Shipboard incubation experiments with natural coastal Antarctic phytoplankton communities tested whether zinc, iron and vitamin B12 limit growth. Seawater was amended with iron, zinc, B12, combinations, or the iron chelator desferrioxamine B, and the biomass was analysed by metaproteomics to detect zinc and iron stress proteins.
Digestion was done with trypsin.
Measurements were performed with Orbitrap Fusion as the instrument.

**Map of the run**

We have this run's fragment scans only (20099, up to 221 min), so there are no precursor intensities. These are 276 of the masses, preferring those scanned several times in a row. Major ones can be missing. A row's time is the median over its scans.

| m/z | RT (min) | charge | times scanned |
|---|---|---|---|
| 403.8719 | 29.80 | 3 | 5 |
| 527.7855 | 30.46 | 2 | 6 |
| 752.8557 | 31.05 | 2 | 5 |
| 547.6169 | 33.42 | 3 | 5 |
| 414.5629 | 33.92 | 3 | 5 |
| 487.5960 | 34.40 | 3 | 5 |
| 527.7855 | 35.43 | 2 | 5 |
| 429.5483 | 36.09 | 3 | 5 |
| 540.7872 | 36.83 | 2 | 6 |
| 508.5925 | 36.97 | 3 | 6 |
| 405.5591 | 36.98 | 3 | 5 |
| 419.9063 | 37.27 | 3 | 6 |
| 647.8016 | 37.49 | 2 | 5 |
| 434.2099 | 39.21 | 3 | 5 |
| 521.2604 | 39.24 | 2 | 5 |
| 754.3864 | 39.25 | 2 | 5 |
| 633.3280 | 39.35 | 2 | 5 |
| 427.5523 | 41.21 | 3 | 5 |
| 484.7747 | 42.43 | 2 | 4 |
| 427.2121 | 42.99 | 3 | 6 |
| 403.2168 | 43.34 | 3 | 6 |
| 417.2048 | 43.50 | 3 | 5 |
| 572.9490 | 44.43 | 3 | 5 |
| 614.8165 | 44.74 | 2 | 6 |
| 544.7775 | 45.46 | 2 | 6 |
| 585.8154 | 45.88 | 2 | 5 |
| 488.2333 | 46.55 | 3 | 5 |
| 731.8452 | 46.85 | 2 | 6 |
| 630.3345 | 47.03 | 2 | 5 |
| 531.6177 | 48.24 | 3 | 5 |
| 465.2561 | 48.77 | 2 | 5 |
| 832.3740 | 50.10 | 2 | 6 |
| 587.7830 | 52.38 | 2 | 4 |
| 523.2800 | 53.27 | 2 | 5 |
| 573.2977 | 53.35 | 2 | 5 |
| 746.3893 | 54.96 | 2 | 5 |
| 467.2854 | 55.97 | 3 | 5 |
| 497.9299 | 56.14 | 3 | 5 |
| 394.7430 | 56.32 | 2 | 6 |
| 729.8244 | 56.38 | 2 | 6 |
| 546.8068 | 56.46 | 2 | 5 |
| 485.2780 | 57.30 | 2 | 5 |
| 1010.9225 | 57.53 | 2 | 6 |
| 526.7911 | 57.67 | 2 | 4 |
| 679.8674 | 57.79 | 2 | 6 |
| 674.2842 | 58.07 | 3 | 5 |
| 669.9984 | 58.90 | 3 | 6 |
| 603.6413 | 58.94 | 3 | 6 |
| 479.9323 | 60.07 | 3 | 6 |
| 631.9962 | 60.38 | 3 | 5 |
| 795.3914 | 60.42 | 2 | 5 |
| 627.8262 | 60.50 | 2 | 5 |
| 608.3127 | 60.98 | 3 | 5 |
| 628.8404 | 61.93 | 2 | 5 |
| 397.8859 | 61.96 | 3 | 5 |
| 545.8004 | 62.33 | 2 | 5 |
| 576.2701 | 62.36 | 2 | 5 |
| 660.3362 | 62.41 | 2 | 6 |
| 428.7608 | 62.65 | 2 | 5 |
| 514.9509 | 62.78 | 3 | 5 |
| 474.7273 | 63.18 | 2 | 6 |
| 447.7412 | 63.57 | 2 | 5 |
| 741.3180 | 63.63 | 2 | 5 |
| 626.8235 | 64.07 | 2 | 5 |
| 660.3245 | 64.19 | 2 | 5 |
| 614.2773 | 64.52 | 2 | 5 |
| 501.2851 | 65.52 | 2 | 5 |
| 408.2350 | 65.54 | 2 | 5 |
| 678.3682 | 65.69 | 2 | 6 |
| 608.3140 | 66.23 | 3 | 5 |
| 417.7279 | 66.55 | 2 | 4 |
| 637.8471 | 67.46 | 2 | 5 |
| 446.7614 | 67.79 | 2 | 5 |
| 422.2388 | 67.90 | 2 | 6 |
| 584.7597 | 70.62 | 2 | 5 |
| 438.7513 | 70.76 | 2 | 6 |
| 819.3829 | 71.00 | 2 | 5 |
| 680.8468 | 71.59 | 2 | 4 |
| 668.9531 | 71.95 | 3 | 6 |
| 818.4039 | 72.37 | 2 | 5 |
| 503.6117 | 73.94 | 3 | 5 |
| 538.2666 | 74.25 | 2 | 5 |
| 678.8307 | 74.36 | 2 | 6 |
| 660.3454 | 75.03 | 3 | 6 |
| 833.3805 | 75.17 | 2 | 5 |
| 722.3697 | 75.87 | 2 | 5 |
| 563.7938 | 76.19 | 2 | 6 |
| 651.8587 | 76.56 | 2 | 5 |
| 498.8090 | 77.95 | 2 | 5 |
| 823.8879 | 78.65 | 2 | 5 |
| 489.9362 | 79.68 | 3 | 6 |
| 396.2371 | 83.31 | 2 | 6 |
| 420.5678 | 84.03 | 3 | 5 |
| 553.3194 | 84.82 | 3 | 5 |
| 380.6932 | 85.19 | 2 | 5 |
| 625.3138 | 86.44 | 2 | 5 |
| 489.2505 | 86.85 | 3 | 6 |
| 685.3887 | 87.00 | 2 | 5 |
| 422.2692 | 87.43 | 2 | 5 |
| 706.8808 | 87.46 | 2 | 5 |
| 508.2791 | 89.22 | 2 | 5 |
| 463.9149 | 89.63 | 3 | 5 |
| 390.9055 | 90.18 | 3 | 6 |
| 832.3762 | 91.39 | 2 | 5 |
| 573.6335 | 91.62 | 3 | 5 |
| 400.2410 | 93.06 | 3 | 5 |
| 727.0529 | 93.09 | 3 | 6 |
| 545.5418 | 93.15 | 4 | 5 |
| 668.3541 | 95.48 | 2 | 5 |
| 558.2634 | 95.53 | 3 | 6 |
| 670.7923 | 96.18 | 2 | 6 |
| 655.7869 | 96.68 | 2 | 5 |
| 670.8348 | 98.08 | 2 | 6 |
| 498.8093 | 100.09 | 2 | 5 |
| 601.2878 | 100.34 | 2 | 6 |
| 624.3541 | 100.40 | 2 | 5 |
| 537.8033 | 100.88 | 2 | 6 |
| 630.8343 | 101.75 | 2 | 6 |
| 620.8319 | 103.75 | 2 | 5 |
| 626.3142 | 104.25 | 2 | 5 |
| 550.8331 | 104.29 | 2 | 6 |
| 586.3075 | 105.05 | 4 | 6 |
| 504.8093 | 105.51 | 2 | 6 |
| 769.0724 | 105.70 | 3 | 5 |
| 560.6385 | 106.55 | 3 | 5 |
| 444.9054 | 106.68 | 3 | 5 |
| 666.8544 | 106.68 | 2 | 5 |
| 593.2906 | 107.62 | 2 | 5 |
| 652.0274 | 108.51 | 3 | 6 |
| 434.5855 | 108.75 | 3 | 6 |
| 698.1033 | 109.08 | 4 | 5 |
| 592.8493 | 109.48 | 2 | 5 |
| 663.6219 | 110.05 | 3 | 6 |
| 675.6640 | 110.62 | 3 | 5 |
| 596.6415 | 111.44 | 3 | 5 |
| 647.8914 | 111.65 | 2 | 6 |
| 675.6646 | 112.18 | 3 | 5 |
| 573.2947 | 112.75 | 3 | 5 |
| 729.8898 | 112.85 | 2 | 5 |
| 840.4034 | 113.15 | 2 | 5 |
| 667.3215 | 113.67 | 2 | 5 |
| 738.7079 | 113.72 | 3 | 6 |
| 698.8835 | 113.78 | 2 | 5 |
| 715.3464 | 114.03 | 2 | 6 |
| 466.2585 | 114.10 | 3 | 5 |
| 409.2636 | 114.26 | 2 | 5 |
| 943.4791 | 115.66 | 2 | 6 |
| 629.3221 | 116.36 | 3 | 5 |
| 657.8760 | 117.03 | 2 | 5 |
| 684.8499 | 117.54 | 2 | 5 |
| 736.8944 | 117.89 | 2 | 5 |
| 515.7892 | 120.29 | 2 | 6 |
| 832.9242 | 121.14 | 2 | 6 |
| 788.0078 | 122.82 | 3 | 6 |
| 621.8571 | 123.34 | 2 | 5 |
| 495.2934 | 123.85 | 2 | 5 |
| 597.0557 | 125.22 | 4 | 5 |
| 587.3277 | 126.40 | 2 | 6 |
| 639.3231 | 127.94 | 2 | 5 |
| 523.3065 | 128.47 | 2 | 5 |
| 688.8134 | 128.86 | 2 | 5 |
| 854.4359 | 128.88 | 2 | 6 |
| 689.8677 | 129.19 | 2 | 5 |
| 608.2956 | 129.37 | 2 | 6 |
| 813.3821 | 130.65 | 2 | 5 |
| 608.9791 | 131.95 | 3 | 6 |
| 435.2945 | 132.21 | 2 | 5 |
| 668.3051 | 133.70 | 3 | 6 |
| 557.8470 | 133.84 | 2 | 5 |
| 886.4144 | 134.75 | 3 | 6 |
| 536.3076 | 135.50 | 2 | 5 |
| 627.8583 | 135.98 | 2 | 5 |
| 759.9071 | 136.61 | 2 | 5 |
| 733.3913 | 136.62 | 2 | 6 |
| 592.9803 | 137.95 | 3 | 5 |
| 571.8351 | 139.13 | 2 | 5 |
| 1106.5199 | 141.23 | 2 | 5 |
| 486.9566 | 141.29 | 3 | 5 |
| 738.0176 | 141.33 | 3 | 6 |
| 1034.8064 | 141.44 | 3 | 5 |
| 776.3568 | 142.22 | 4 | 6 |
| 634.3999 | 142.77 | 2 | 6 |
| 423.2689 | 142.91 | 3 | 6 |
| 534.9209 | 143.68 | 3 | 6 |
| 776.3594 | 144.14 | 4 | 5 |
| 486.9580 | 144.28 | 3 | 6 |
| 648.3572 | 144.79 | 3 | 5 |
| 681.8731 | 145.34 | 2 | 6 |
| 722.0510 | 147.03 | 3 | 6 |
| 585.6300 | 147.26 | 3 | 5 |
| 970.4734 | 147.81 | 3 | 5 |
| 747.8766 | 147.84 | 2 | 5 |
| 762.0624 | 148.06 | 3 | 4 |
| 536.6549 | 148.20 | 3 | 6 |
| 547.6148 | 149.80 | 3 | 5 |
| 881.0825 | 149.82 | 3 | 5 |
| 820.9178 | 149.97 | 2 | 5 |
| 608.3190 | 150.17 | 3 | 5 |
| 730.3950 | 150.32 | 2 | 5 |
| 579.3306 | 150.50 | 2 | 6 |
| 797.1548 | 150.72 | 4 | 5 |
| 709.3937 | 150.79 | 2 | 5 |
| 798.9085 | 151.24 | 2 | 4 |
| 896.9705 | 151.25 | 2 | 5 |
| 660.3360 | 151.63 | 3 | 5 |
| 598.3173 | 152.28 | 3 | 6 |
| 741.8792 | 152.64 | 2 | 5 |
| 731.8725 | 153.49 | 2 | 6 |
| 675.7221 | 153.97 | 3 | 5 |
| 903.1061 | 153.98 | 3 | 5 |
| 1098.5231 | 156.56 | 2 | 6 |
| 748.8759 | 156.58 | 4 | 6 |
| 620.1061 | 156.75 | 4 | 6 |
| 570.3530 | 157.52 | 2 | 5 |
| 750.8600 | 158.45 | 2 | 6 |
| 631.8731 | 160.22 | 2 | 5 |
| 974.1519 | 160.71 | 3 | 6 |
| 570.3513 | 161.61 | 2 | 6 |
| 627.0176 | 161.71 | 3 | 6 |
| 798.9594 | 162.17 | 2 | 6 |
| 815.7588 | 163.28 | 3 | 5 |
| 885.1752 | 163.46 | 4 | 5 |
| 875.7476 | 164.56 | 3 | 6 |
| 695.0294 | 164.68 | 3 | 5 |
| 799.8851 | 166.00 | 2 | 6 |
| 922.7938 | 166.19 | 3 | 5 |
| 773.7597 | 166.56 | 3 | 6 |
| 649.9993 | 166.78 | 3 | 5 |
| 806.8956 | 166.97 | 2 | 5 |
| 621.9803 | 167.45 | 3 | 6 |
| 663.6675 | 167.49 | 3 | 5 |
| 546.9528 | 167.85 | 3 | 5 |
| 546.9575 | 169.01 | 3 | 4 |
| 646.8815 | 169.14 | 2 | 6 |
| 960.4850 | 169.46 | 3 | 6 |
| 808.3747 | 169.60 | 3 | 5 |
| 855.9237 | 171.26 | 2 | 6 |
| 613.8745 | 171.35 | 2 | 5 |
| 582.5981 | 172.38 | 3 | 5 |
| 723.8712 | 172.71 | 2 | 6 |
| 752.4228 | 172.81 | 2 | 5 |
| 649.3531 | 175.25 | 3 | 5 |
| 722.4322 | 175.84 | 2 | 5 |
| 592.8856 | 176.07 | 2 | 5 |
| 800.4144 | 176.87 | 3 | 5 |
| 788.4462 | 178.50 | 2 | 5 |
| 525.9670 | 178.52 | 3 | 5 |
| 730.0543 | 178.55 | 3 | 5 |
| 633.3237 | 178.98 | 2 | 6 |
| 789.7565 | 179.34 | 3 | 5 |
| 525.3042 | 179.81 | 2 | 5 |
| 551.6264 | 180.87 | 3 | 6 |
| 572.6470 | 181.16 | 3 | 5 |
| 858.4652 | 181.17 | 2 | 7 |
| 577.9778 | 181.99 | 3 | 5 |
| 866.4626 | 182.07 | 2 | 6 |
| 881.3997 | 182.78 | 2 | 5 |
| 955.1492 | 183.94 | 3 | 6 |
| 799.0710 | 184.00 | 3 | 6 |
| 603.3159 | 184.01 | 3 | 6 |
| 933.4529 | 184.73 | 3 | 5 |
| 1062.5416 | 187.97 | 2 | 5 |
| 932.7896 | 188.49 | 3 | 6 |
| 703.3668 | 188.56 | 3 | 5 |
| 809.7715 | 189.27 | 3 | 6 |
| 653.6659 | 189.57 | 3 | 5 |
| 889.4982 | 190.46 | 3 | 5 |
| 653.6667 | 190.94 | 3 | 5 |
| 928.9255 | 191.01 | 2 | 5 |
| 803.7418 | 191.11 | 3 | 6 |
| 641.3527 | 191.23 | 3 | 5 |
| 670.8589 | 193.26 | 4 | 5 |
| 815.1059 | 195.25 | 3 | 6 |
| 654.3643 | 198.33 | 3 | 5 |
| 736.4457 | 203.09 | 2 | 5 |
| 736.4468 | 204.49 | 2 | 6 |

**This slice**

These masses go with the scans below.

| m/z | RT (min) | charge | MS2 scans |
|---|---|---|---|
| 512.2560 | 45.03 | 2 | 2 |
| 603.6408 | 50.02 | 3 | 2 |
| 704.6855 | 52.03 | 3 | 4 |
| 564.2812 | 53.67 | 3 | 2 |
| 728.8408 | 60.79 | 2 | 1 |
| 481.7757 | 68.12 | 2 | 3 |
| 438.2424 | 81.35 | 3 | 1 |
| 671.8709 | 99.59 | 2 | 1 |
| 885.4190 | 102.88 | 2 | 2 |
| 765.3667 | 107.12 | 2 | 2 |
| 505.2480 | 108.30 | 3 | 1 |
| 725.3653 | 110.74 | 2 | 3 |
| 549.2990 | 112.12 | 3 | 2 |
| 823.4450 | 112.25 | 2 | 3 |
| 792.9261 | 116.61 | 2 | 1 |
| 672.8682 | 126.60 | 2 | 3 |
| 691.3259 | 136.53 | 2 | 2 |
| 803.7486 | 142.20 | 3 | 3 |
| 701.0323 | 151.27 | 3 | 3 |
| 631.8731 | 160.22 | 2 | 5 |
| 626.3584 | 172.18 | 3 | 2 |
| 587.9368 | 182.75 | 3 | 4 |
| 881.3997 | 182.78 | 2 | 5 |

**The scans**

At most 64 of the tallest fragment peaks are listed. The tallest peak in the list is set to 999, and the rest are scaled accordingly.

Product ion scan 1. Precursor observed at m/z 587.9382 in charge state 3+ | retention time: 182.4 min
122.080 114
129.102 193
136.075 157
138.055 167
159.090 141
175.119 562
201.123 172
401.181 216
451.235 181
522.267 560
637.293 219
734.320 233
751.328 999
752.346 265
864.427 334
Putative peptide: SMSIMNSFINDAFER
Reliability: 40%
Runners-up: none close
Fragment assignments: y6 at 751.328, y1 at 175.119, y4 at 522.267, y7 at 864.427, y6-NH3 at 734.320, y5 at 637.293, b4-H2O at 401.181, y3 at 451.235, int(SI) at 201.123

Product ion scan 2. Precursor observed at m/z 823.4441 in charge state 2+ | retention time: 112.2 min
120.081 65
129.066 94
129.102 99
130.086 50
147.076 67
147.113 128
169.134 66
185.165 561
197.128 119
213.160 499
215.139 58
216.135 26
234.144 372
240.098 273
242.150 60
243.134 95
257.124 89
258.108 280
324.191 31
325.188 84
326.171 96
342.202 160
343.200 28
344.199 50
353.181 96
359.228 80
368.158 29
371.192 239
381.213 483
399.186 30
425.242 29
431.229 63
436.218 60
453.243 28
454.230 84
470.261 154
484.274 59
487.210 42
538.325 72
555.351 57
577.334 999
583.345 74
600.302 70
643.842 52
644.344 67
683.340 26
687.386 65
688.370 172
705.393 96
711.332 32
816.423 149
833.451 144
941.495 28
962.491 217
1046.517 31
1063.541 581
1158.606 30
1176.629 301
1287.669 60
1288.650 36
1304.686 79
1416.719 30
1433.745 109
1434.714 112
Putative peptide: VLEQLTEQQPVFSK
Reliability: 99%
Runners-up: none close
Fragment assignments: y5 at 577.334, y9 at 1063.541, a2 at 185.165, b2 at 213.160, y3 at 381.213, y2 at 234.144, y10 at 1176.629, int(EQ) at 258.108, int(EQ-H2O) at 240.098, int(LEQ) at 371.192, y8 at 962.491, y6-NH3 at 688.370, b3 at 342.202, b4 at 470.261, y7-NH3 at 816.423, y7 at 833.451, y1 at 147.113, int(PV) at 197.128, y1-H2O at 129.102, y6 at 705.393, int(LEQ-H2O) at 353.181, int(LE) at 243.134, int(QQ) at 257.124, int(QPV) at 325.188, y11 at 1304.686, b5 at 583.345, y11-H2O^2+ M+1 at 644.344, int(PV-CO) at 169.134, Imm-F at 120.081, y6-H2O at 687.386, int(PVFS) at 431.229, int(QL) at 242.150, y11-NH3 at 1287.669, int(LEQL) at 484.274, int(LT) at 215.139, a5 at 555.351, y11-H2O^2+ at 643.842, y1-NH3 at 130.086, int(PVF) at 344.199, b3-H2O at 324.191, y9-NH3 at 1046.517, y10-H2O at 1158.606, int(QQPV) at 453.243, b8 at 941.495, int(QLT) at 343.200, y2-H2O at 216.135

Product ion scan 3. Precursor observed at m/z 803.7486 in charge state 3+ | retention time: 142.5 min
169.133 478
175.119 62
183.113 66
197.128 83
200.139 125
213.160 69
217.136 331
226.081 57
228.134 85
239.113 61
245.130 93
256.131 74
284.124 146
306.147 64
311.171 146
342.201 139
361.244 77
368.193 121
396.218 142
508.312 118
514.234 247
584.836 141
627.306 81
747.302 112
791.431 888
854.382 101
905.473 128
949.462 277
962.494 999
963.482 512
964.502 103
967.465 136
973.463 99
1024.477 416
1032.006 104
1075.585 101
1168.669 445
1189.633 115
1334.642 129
Putative peptide: LMNQEHTIGPVNIGNPGEFTIK
Reliability: 99%
Runners-up: none close
Fragment assignments: y9 at 962.494, y7 at 791.431, int(PV-CO) at 169.133, b9 at 1024.477, a2 at 217.136, b8-H2O at 949.462, int(PVN) at 311.171, int(PGE) at 284.124, y7^2+ at 396.218, b8 at 967.465, b12 at 1334.642, y8 at 905.473, int(NI-CO) at 200.139, int(GPVN) at 368.193, y4 at 508.312, b7 at 854.382, y10 at 1075.585, b2 at 245.130, int(NI) at 228.134, int(PV) at 197.128, y3 at 361.244, int(HT) at 239.113

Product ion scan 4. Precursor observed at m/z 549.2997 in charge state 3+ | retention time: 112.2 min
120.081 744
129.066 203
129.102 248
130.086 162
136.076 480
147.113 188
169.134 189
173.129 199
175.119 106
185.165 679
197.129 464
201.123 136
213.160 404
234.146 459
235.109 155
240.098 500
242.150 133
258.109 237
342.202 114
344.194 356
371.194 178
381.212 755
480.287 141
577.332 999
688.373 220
The same neutral mass as scan 2, in a different charge state and at about the same time. Shared peaks include that scan's b2, b3, y1, y2, y3 and y5.
Putative peptide: VLEQLTEQQPVFSK
Reliability: 99%
Runners-up: none close
Fragment assignments: y5 at 577.332, y3 at 381.212, Imm-F at 120.081, a2 at 185.165, int(EQ-H2O) at 240.098, int(PV) at 197.129, y2 at 234.146, b2 at 213.160, y6-H2O^2+ at 344.194, y1-H2O at 129.102, int(EQ) at 258.109, y6-NH3 at 688.373, int(PV-CO) at 169.134, y1 at 147.113, int(LEQ) at 371.194, y1-NH3 at 130.086, int(FS) at 235.109, y4 at 480.287, int(QL) at 242.150, b3 at 342.202

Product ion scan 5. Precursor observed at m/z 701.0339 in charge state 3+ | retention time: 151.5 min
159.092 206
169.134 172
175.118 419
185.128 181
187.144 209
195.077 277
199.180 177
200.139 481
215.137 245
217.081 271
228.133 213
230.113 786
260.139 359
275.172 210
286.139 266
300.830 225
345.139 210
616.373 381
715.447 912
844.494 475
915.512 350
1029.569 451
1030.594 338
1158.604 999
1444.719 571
Putative peptide: TQDTLVDAVENAEVAEIKR
Reliability: 99%
Runners-up: none close
Fragment assignments: y10 at 1158.604, y6 at 715.447, b2 at 230.113, y3-NH3^2+ at 200.139, y7 at 844.494, y9 at 1029.569, y1 at 175.118, y5 at 616.373, y8 at 915.512, int(DT) at 217.081, int(VDA) at 286.139, int(TL) at 215.137, b3 at 345.139, int(TL-CO) at 187.144

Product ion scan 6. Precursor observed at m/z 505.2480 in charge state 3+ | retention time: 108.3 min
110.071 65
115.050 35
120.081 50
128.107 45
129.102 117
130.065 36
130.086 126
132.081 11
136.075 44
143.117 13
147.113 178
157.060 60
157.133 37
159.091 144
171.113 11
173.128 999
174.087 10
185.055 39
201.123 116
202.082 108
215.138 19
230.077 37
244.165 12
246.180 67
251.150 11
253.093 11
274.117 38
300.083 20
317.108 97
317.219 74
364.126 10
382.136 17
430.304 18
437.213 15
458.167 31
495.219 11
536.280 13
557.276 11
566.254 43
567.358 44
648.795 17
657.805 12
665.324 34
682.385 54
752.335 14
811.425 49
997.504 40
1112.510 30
Putative peptide: SLSNDWEDHLAVK
Reliability: 80%
Runners-up: SISNDWEDHLAVK [15%]
Fragment assignments (top candidate): a2 at 173.128, y1 at 147.113, Imm-W at 159.091, y1-NH3 at 130.086, y1-H2O at 129.102, b2 at 201.123, int(SN) at 202.082, int(SND) at 317.108, y3 at 317.219, y2 at 246.180, Imm-H at 110.071, y6 at 682.385, y7 at 811.425, y5 at 567.358, y8 at 997.504, int(ND) at 230.077, y4 at 430.304, y11-NH3^2+ at 648.795, int(EDH) at 382.136, int(DHLA) at 437.213, int(AV-CO) at 143.117, int(AV) at 171.113, int(DH) at 253.093, int(HL) at 251.150, int(EDHL) at 495.219, int(SN-CO) at 174.087, int(EDH-H2O) at 364.126

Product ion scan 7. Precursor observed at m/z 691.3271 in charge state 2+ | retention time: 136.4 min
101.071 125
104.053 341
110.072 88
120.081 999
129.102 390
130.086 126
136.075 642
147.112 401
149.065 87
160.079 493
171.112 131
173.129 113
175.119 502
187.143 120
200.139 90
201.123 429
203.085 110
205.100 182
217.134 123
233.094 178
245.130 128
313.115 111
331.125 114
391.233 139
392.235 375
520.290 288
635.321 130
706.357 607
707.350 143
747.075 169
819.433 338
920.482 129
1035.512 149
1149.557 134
Putative peptide: MTNDTIADMLTR
Reliability: 99%
Runners-up: none close
Fragment assignments: y6 at 706.357, y1 at 175.119, Imm-M at 104.053, y7 at 819.433, y4 at 520.290, a2 at 205.100, b2 at 233.094, y9 at 1035.512, y10 at 1149.557, y5 at 635.321, y8 at 920.482, int(TND) at 331.125, int(TND-H2O) at 313.115

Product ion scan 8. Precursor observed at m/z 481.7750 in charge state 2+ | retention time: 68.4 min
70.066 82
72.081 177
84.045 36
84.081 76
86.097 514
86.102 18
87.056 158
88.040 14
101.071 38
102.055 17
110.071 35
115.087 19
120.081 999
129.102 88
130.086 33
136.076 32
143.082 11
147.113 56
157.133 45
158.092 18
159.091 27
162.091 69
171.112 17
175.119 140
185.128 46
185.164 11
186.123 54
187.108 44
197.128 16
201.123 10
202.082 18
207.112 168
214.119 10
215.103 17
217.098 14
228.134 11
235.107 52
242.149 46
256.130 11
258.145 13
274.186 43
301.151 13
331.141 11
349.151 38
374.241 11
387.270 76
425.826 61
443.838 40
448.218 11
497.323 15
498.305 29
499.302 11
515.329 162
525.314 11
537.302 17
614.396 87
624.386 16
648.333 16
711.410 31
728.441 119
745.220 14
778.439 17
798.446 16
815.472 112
Putative peptide: FSNVQIVR
Reliability: 99%
Runners-up: none close
Fragment assignments: Imm-F at 120.081, Imm-L/I at 86.097, Imm-V at 72.081, a2 at 207.112, y4 at 515.329, Imm-N at 87.056, y1 at 175.119, y6 at 728.441, y7 at 815.472, y5 at 614.396, y3 at 387.270, int(NV-CO) at 186.123, b2 at 235.107, int(QI) at 242.149, y2 at 274.186, Imm-Q at 101.071, b3 at 349.151, Imm-Q-NH3 at 84.045, y6-NH3 at 711.410, y4-NH3 at 498.305, y1-NH3 at 158.092, int(SN) at 202.082, y7-NH3 at 798.446, b2-H2O at 217.098, int(SNV) at 301.151, b3-H2O at 331.141, int(VQ) at 228.134, b4 at 448.218, int(NV) at 214.119

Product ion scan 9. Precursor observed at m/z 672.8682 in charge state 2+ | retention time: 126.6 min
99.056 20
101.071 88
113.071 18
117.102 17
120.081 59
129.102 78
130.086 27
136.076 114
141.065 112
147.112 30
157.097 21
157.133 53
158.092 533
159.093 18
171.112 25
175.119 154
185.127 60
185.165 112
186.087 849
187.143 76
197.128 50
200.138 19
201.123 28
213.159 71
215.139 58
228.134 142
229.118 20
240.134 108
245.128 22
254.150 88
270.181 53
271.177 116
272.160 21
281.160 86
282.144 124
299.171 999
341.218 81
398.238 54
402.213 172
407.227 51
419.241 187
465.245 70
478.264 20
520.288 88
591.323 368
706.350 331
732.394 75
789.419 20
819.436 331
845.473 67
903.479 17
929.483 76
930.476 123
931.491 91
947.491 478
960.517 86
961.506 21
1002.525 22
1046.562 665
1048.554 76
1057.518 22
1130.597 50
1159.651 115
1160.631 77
Putative peptide: NAIVQIDATPFR
Reliability: 99%
Runners-up: none close
Fragment assignments: b3 at 299.171, b2 at 186.087, y9 at 1046.562, a2 at 158.092, y8 at 947.491, y5 at 591.323, y7 at 819.436, y6 at 706.350, y3 at 419.241, y3-NH3 at 402.213, y1 at 175.119, int(VQ) at 228.134, b3-NH3 at 282.144, a3 at 271.177, y10 at 1159.651, int(IV-CO) at 185.165, Imm-Q at 101.071, y4 at 520.288, b3-H2O at 281.160, int(IVQ) at 341.218, y8-H2O at 929.483, int(IV) at 213.159, y8-H2O^2+ at 465.245, int(AI) at 185.127, Imm-F at 120.081, b4 at 398.238, int(AI-CO) at 157.133, int(ID-CO) at 201.123, int(PF) at 245.128, int(ID) at 229.118, int(VQ-CO) at 200.138, a2 M+1 at 159.093

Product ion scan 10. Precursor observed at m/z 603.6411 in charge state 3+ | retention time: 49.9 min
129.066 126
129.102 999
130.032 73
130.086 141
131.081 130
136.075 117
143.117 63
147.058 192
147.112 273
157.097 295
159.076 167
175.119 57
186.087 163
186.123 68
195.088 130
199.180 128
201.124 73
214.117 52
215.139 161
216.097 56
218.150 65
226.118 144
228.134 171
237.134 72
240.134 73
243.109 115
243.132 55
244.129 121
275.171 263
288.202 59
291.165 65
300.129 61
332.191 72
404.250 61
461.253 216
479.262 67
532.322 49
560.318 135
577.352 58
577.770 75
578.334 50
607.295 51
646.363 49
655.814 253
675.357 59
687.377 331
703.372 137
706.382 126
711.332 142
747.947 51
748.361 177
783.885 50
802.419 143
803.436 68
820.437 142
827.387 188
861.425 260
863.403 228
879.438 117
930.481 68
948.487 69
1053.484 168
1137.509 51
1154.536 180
Putative peptide: ELVHVQGGQC[Propionamide]GNQIGAK
Reliability: 90%
Runners-up: none close
Fragment assignments: y1-H2O at 129.102, y7 at 687.377, y1 at 147.112, y3 at 275.171, y8 at 861.425, b4-H2O at 461.253, a2 at 215.139, b8-H2O at 802.419, b8 at 820.437, b13^2+ at 711.332, y1-NH3 at 130.086, b5-H2O at 560.318, b6 at 706.382, int(QGG) at 243.109, y2-NH3 at 201.124, b4^2+ at 240.134, b9 at 948.487, b9-H2O at 930.481, b4 at 479.262, y2 at 218.150, int(GNQ) at 300.129, b2 at 243.132, b5 at 578.334, y15^2+ at 783.885

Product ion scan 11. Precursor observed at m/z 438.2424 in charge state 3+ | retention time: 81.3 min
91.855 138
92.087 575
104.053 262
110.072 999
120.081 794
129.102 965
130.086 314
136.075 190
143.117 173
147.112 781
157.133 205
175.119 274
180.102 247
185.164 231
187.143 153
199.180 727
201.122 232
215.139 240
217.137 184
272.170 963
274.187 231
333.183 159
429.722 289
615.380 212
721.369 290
Putative peptide: unidentified

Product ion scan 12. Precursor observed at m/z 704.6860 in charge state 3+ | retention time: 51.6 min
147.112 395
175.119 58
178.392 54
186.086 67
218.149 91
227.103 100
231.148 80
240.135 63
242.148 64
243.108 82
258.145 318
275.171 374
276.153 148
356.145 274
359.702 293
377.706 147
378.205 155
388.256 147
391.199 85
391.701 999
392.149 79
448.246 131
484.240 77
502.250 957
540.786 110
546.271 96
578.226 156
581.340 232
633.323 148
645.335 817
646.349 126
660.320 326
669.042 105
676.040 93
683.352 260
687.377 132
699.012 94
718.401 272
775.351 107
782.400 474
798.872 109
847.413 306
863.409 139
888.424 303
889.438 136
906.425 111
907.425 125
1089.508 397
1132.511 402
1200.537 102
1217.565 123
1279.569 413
Putative peptide: none found

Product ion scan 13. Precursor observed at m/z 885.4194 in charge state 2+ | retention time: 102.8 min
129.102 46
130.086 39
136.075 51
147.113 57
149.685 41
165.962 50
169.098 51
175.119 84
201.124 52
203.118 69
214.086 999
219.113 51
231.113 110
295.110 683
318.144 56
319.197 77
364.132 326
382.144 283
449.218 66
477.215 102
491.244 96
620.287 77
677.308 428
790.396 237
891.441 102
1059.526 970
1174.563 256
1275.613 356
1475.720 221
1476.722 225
Putative peptide: FM[Oxidation]SLTDPATLGEGDTAK
Reliability: 99%
Runners-up: none close
Fragment assignments: y11 at 1059.526, b2 at 295.110, y7 at 677.308, y13 at 1275.613, b3-H2O at 364.132, b3 at 382.144, y12 at 1174.563, y8 at 790.396, y15 M+1 at 1476.722, y15 at 1475.720, b2-CH4SO at 231.113, b4-H2O at 477.215, y9 at 891.441, y5 at 491.244, y6 at 620.287, y3 at 319.197, y1 at 147.113, b3-CH4SO at 318.144, y2-NH3 at 201.124, int(PA) at 169.098, y1-H2O at 129.102, y1-NH3 at 130.086

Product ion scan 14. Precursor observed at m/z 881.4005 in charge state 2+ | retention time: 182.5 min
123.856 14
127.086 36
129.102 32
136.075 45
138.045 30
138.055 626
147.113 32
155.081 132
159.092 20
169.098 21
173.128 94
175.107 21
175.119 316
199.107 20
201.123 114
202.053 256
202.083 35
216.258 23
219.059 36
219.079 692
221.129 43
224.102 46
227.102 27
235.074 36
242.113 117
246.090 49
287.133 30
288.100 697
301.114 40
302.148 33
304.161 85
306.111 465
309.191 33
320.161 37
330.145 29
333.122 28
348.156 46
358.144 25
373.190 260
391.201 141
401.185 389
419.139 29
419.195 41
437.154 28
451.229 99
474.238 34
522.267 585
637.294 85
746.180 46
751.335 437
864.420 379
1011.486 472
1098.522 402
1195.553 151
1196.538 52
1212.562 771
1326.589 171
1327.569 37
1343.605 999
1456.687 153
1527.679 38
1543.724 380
Putative peptide: SMSIMNSFINDAFER
Reliability: 75%
Runners-up: none close
Fragment assignments: y11 at 1343.605, y10 at 1212.562, b3-H2O at 288.100, b2 at 219.079, y4 at 522.267, y8 at 1011.486, b3 at 306.111, y6 at 751.335, y9 at 1098.522, b4-H2O at 401.185, y13 at 1543.724, y7 at 864.420, y1 at 175.119, y11-NH3 at 1326.589, y12 at 1456.687, a4 at 391.201, int(SI) at 201.123, y3 at 451.229, int(SI-CO) at 173.128, y2 at 304.161, y5 at 637.294, int(MN) at 246.090, int(AFE) at 348.156, b4 at 419.195, int(NDA) at 301.114, int(NS) at 202.083, y2-NH3 at 287.133, int(AFE-H2O) at 330.145, int(MNS) at 333.122

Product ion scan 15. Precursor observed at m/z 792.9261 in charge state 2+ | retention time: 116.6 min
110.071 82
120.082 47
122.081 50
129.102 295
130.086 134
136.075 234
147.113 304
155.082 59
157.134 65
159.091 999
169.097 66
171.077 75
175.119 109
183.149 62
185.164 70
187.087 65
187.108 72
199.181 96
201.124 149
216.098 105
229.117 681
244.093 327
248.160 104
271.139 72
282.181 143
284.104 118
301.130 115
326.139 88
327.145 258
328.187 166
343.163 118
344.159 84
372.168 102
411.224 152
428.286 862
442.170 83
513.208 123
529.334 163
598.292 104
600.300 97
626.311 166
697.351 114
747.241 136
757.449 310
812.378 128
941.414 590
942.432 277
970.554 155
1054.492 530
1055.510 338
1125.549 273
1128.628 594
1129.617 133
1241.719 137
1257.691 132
Putative peptide: LDVEGTNVEVTPALK
Reliability: 99%
Runners-up: none close
Fragment assignments: y4 at 428.286, b2 at 229.117, y11 at 1128.628, y7 at 757.449, y1 at 147.113, y1-H2O at 129.102, b3 at 328.187, y5 at 529.334, y9 at 970.554, a2 at 201.124, int(PAL) at 282.181, y1-NH3 at 130.086, y12 at 1257.691, int(NVE) at 343.163

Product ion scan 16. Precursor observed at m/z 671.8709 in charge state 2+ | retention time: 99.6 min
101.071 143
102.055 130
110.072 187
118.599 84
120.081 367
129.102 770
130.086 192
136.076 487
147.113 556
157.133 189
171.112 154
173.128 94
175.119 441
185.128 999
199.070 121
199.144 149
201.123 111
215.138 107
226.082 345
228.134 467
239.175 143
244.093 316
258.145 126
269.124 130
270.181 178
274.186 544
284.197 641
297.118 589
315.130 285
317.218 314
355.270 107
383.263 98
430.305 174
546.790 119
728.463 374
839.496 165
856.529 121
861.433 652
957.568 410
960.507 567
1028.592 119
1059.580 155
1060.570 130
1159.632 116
Putative peptide: ENAATQGLQLGLK
Reliability: 99%
Runners-up: none close
Fragment assignments: y1-H2O at 129.102, int(LGL) at 284.197, b3-H2O at 297.118, y1 at 147.113, y9 at 957.568, y7 at 728.463, b2-H2O at 226.082, b2 at 244.093, y3 at 317.218, b3 at 315.130, y1-NH3 at 130.086, y4 at 430.305, y8-NH3 at 839.496, Imm-Q at 101.071, a1 at 102.055, y8 at 856.529, y10 at 1028.592

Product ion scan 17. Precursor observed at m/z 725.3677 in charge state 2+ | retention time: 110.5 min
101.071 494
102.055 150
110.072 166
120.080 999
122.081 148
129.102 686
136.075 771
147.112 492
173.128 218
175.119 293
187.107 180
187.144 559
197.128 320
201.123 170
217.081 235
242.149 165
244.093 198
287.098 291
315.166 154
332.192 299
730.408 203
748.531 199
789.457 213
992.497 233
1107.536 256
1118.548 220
Putative peptide: no reliable match

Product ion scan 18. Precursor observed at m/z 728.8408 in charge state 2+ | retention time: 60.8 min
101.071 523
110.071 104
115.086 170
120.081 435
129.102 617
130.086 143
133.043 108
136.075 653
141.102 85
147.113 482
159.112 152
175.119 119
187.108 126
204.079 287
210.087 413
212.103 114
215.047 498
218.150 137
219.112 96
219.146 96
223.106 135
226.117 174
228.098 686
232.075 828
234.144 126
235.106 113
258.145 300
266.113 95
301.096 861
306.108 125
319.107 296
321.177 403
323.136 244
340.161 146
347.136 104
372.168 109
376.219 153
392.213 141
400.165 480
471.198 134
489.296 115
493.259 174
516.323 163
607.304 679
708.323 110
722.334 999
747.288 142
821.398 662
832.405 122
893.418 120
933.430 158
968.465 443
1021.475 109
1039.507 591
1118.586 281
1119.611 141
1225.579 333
Putative peptide: AC[Carbamidomethyl]SVAFVN[Deamidated]NTASSK
Reliability: 95%
Runners-up: none close
Fragment assignments: y7 at 722.334, b3-H2O at 301.096, b2 at 232.075, y6 at 607.304, y8 at 821.398, y1-H2O at 129.102, y10 at 1039.507, y1 at 147.113, b4-H2O at 400.165, y9 at 968.465, Imm-F at 120.081, y3 at 321.177, int(SVA) at 258.145, b3 at 319.107, a2 at 204.079, y5 at 493.259, int(SV-CO) at 159.112, y1-NH3 at 130.086, y4 at 392.213, b5-H2O at 471.198, int(SV) at 187.108, y2 at 234.144, Imm-C(cam) at 133.043, int(C[Carbamidomethyl]SV) at 347.136, int(AF) at 219.112

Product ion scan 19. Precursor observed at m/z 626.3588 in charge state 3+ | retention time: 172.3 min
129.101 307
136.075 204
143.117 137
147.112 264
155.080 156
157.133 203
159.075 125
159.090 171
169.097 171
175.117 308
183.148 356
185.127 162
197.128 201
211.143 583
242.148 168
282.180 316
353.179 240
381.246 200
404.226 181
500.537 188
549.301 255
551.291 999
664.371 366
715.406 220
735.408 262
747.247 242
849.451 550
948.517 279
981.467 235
Putative peptide: APLVPPGTPVVNALFTQR
Reliability: 99%
Runners-up: none close
Fragment assignments: y4 at 551.291, int(PL) at 211.143, y7 at 849.451, y5 at 664.371, int(PL-CO) at 183.148, b3 at 282.180, y1 at 175.117, y8 at 948.517, y6 at 735.408, int(PPGTPV) at 549.301, int(PPGT) at 353.179, b8-H2O at 715.406, int(AL-CO) at 157.133, int(VP) at 197.128, b4 at 381.246, y3 at 404.226, b2 at 169.097, int(AL) at 185.127, int(PG) at 155.080, int(GT) at 159.075

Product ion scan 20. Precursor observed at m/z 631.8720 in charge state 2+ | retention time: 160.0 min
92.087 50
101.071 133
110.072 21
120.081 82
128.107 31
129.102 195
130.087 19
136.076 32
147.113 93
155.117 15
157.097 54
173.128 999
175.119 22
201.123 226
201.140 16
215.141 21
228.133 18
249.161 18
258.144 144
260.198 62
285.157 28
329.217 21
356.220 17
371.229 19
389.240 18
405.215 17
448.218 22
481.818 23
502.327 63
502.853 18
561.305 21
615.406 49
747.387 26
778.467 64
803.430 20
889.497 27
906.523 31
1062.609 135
Putative peptide: TVGVQYLLEIK
Reliability: 65%
Runners-up: TVGVQYLIEIK [35%]
Fragment assignments (top candidate): a2 at 173.128, b2 at 201.123, y1-H2O at 129.102, b3 at 258.144, y9 at 1062.609, Imm-Q at 101.071, y1 at 147.113, y6 at 778.467, y4 at 502.327, y2 at 260.198, int(VG) at 157.097, y5 at 615.406, Imm-Y at 136.076, y7 at 906.523, int(GVQ) at 285.157, y7-NH3 at 889.497, int(GVQY) at 448.218, y3-H2O at 371.229, y1-NH3 at 130.087, y3 at 389.240, int(VQ) at 228.133, int(LLE) at 356.220, int(QYL) at 405.215

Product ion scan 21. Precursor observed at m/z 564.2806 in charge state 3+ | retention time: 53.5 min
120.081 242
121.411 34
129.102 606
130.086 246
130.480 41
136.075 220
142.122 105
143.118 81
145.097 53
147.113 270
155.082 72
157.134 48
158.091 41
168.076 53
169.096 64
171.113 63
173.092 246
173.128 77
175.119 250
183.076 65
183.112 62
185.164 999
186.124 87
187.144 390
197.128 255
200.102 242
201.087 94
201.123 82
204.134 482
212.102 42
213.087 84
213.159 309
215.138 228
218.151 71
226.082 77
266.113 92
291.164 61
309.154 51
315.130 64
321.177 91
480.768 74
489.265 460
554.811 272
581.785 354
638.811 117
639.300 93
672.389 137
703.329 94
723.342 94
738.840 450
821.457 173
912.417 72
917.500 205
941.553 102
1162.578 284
Putative peptide: ITAENPDEGFKPTSGK
Reliability: 99%
Runners-up: none close
Fragment assignments: y1-H2O at 129.102, y2 at 204.134, y5 at 489.265, y14^2+ at 738.840, a2 at 187.144, y11^2+ at 581.785, y11 at 1162.578, y1 at 147.113, b2-H2O at 197.128, y1-NH3 at 130.086, int(TA) at 173.092, Imm-F at 120.081, b2 at 215.138, y8 at 821.457, y12^2+ at 638.811, y13^2+ at 703.329, int(AE) at 201.087, y2-H2O at 186.124, int(PD) at 213.087, int(TA-H2O) at 155.082, int(AE-H2O) at 183.076, int(AEN) at 315.130, y3 at 291.164, int(TA-CO) at 145.097, int(NP) at 212.102

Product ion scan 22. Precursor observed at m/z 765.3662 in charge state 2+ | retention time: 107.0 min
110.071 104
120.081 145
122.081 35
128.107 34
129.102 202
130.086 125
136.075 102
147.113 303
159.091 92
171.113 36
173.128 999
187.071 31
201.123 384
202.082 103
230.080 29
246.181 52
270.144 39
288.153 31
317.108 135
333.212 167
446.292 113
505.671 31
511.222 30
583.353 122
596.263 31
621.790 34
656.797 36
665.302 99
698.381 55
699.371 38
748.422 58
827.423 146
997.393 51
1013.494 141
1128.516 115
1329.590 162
Putative peptide: unassigned

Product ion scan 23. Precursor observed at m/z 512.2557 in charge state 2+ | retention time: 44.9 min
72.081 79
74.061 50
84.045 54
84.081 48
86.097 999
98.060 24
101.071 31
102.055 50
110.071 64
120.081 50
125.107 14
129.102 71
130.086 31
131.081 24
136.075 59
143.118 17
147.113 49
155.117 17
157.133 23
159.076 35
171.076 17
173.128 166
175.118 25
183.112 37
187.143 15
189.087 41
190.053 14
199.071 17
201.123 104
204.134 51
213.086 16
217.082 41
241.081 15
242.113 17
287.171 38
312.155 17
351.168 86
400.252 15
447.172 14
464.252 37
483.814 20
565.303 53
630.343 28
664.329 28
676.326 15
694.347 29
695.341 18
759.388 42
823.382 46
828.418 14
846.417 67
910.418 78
Putative peptide: ISEETLM[Oxidation]GK
Reliability: 99%
Runners-up: none close
Fragment assignments: Imm-L/I at 86.097, a2 at 173.128, b2 at 201.123, y3 at 351.168, y8 at 910.418, y1-H2O at 129.102, y8-CH4SO at 846.417, Imm-E-H2O at 84.045, y5 at 565.303, y2 at 204.134, Imm-T at 74.061, Imm-E at 102.055, y1 at 147.113, Imm-K-NH3 at 84.081, y7 at 823.382, y7-CH4SO at 759.388, int(SE-CO) at 189.087, int(SE) at 217.082, y3-CH4SO at 287.171, b2-H2O at 183.112, y4 at 464.252, y1-NH3 at 130.086, y6 at 694.347, y6-CH4SO at 630.343, b3-H2O at 312.155, int(SE-H2O) at 199.071, y6-H2O at 676.326, y4-CH4SO at 400.252, int(SEET) at 447.172

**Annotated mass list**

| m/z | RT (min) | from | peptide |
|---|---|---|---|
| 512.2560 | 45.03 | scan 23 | ISEETLM[Oxidation]GK |
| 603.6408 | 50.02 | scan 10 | ELVHVQGGQC[Propionamide]GNQIGAK |
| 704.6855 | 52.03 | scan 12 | unlabelled |
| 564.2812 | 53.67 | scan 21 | ITAENPDEGFKPTSGK |
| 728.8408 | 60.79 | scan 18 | AC[Carbamidomethyl]SVAFVN[Deamidated]NTASSK |
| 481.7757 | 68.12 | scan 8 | FSNVQIVR |
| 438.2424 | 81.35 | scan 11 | unlabelled |
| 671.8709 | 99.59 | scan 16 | ENAATQGLQLGLK |
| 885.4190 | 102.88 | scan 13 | FM[Oxidation]SLTDPATLGEGDTAK |
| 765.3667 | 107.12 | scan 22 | unlabelled |
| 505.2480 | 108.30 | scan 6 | SLSNDWEDHLAVK (I or L uncertain) |
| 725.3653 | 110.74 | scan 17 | unlabelled |
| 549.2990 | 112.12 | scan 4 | VLEQLTEQQPVFSK |
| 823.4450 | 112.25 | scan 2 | VLEQLTEQQPVFSK |
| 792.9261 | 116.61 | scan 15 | LDVEGTNVEVTPALK |
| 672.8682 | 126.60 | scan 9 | NAIVQIDATPFR |
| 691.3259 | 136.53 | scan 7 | MTNDTIADMLTR |
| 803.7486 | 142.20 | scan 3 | LMNQEHTIGPVNIGNPGEFTIK |
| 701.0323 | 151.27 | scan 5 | TQDTLVDAVENAEVAEIKR |
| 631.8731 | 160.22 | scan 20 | TVGVQYLLEIK (I or L uncertain) |
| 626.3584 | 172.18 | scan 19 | APLVPPGTPVVNALFTQR |
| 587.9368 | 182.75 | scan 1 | SMSIMNSFINDAFER (only a guess) |
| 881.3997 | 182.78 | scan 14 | SMSIMNSFINDAFER (uncertain) |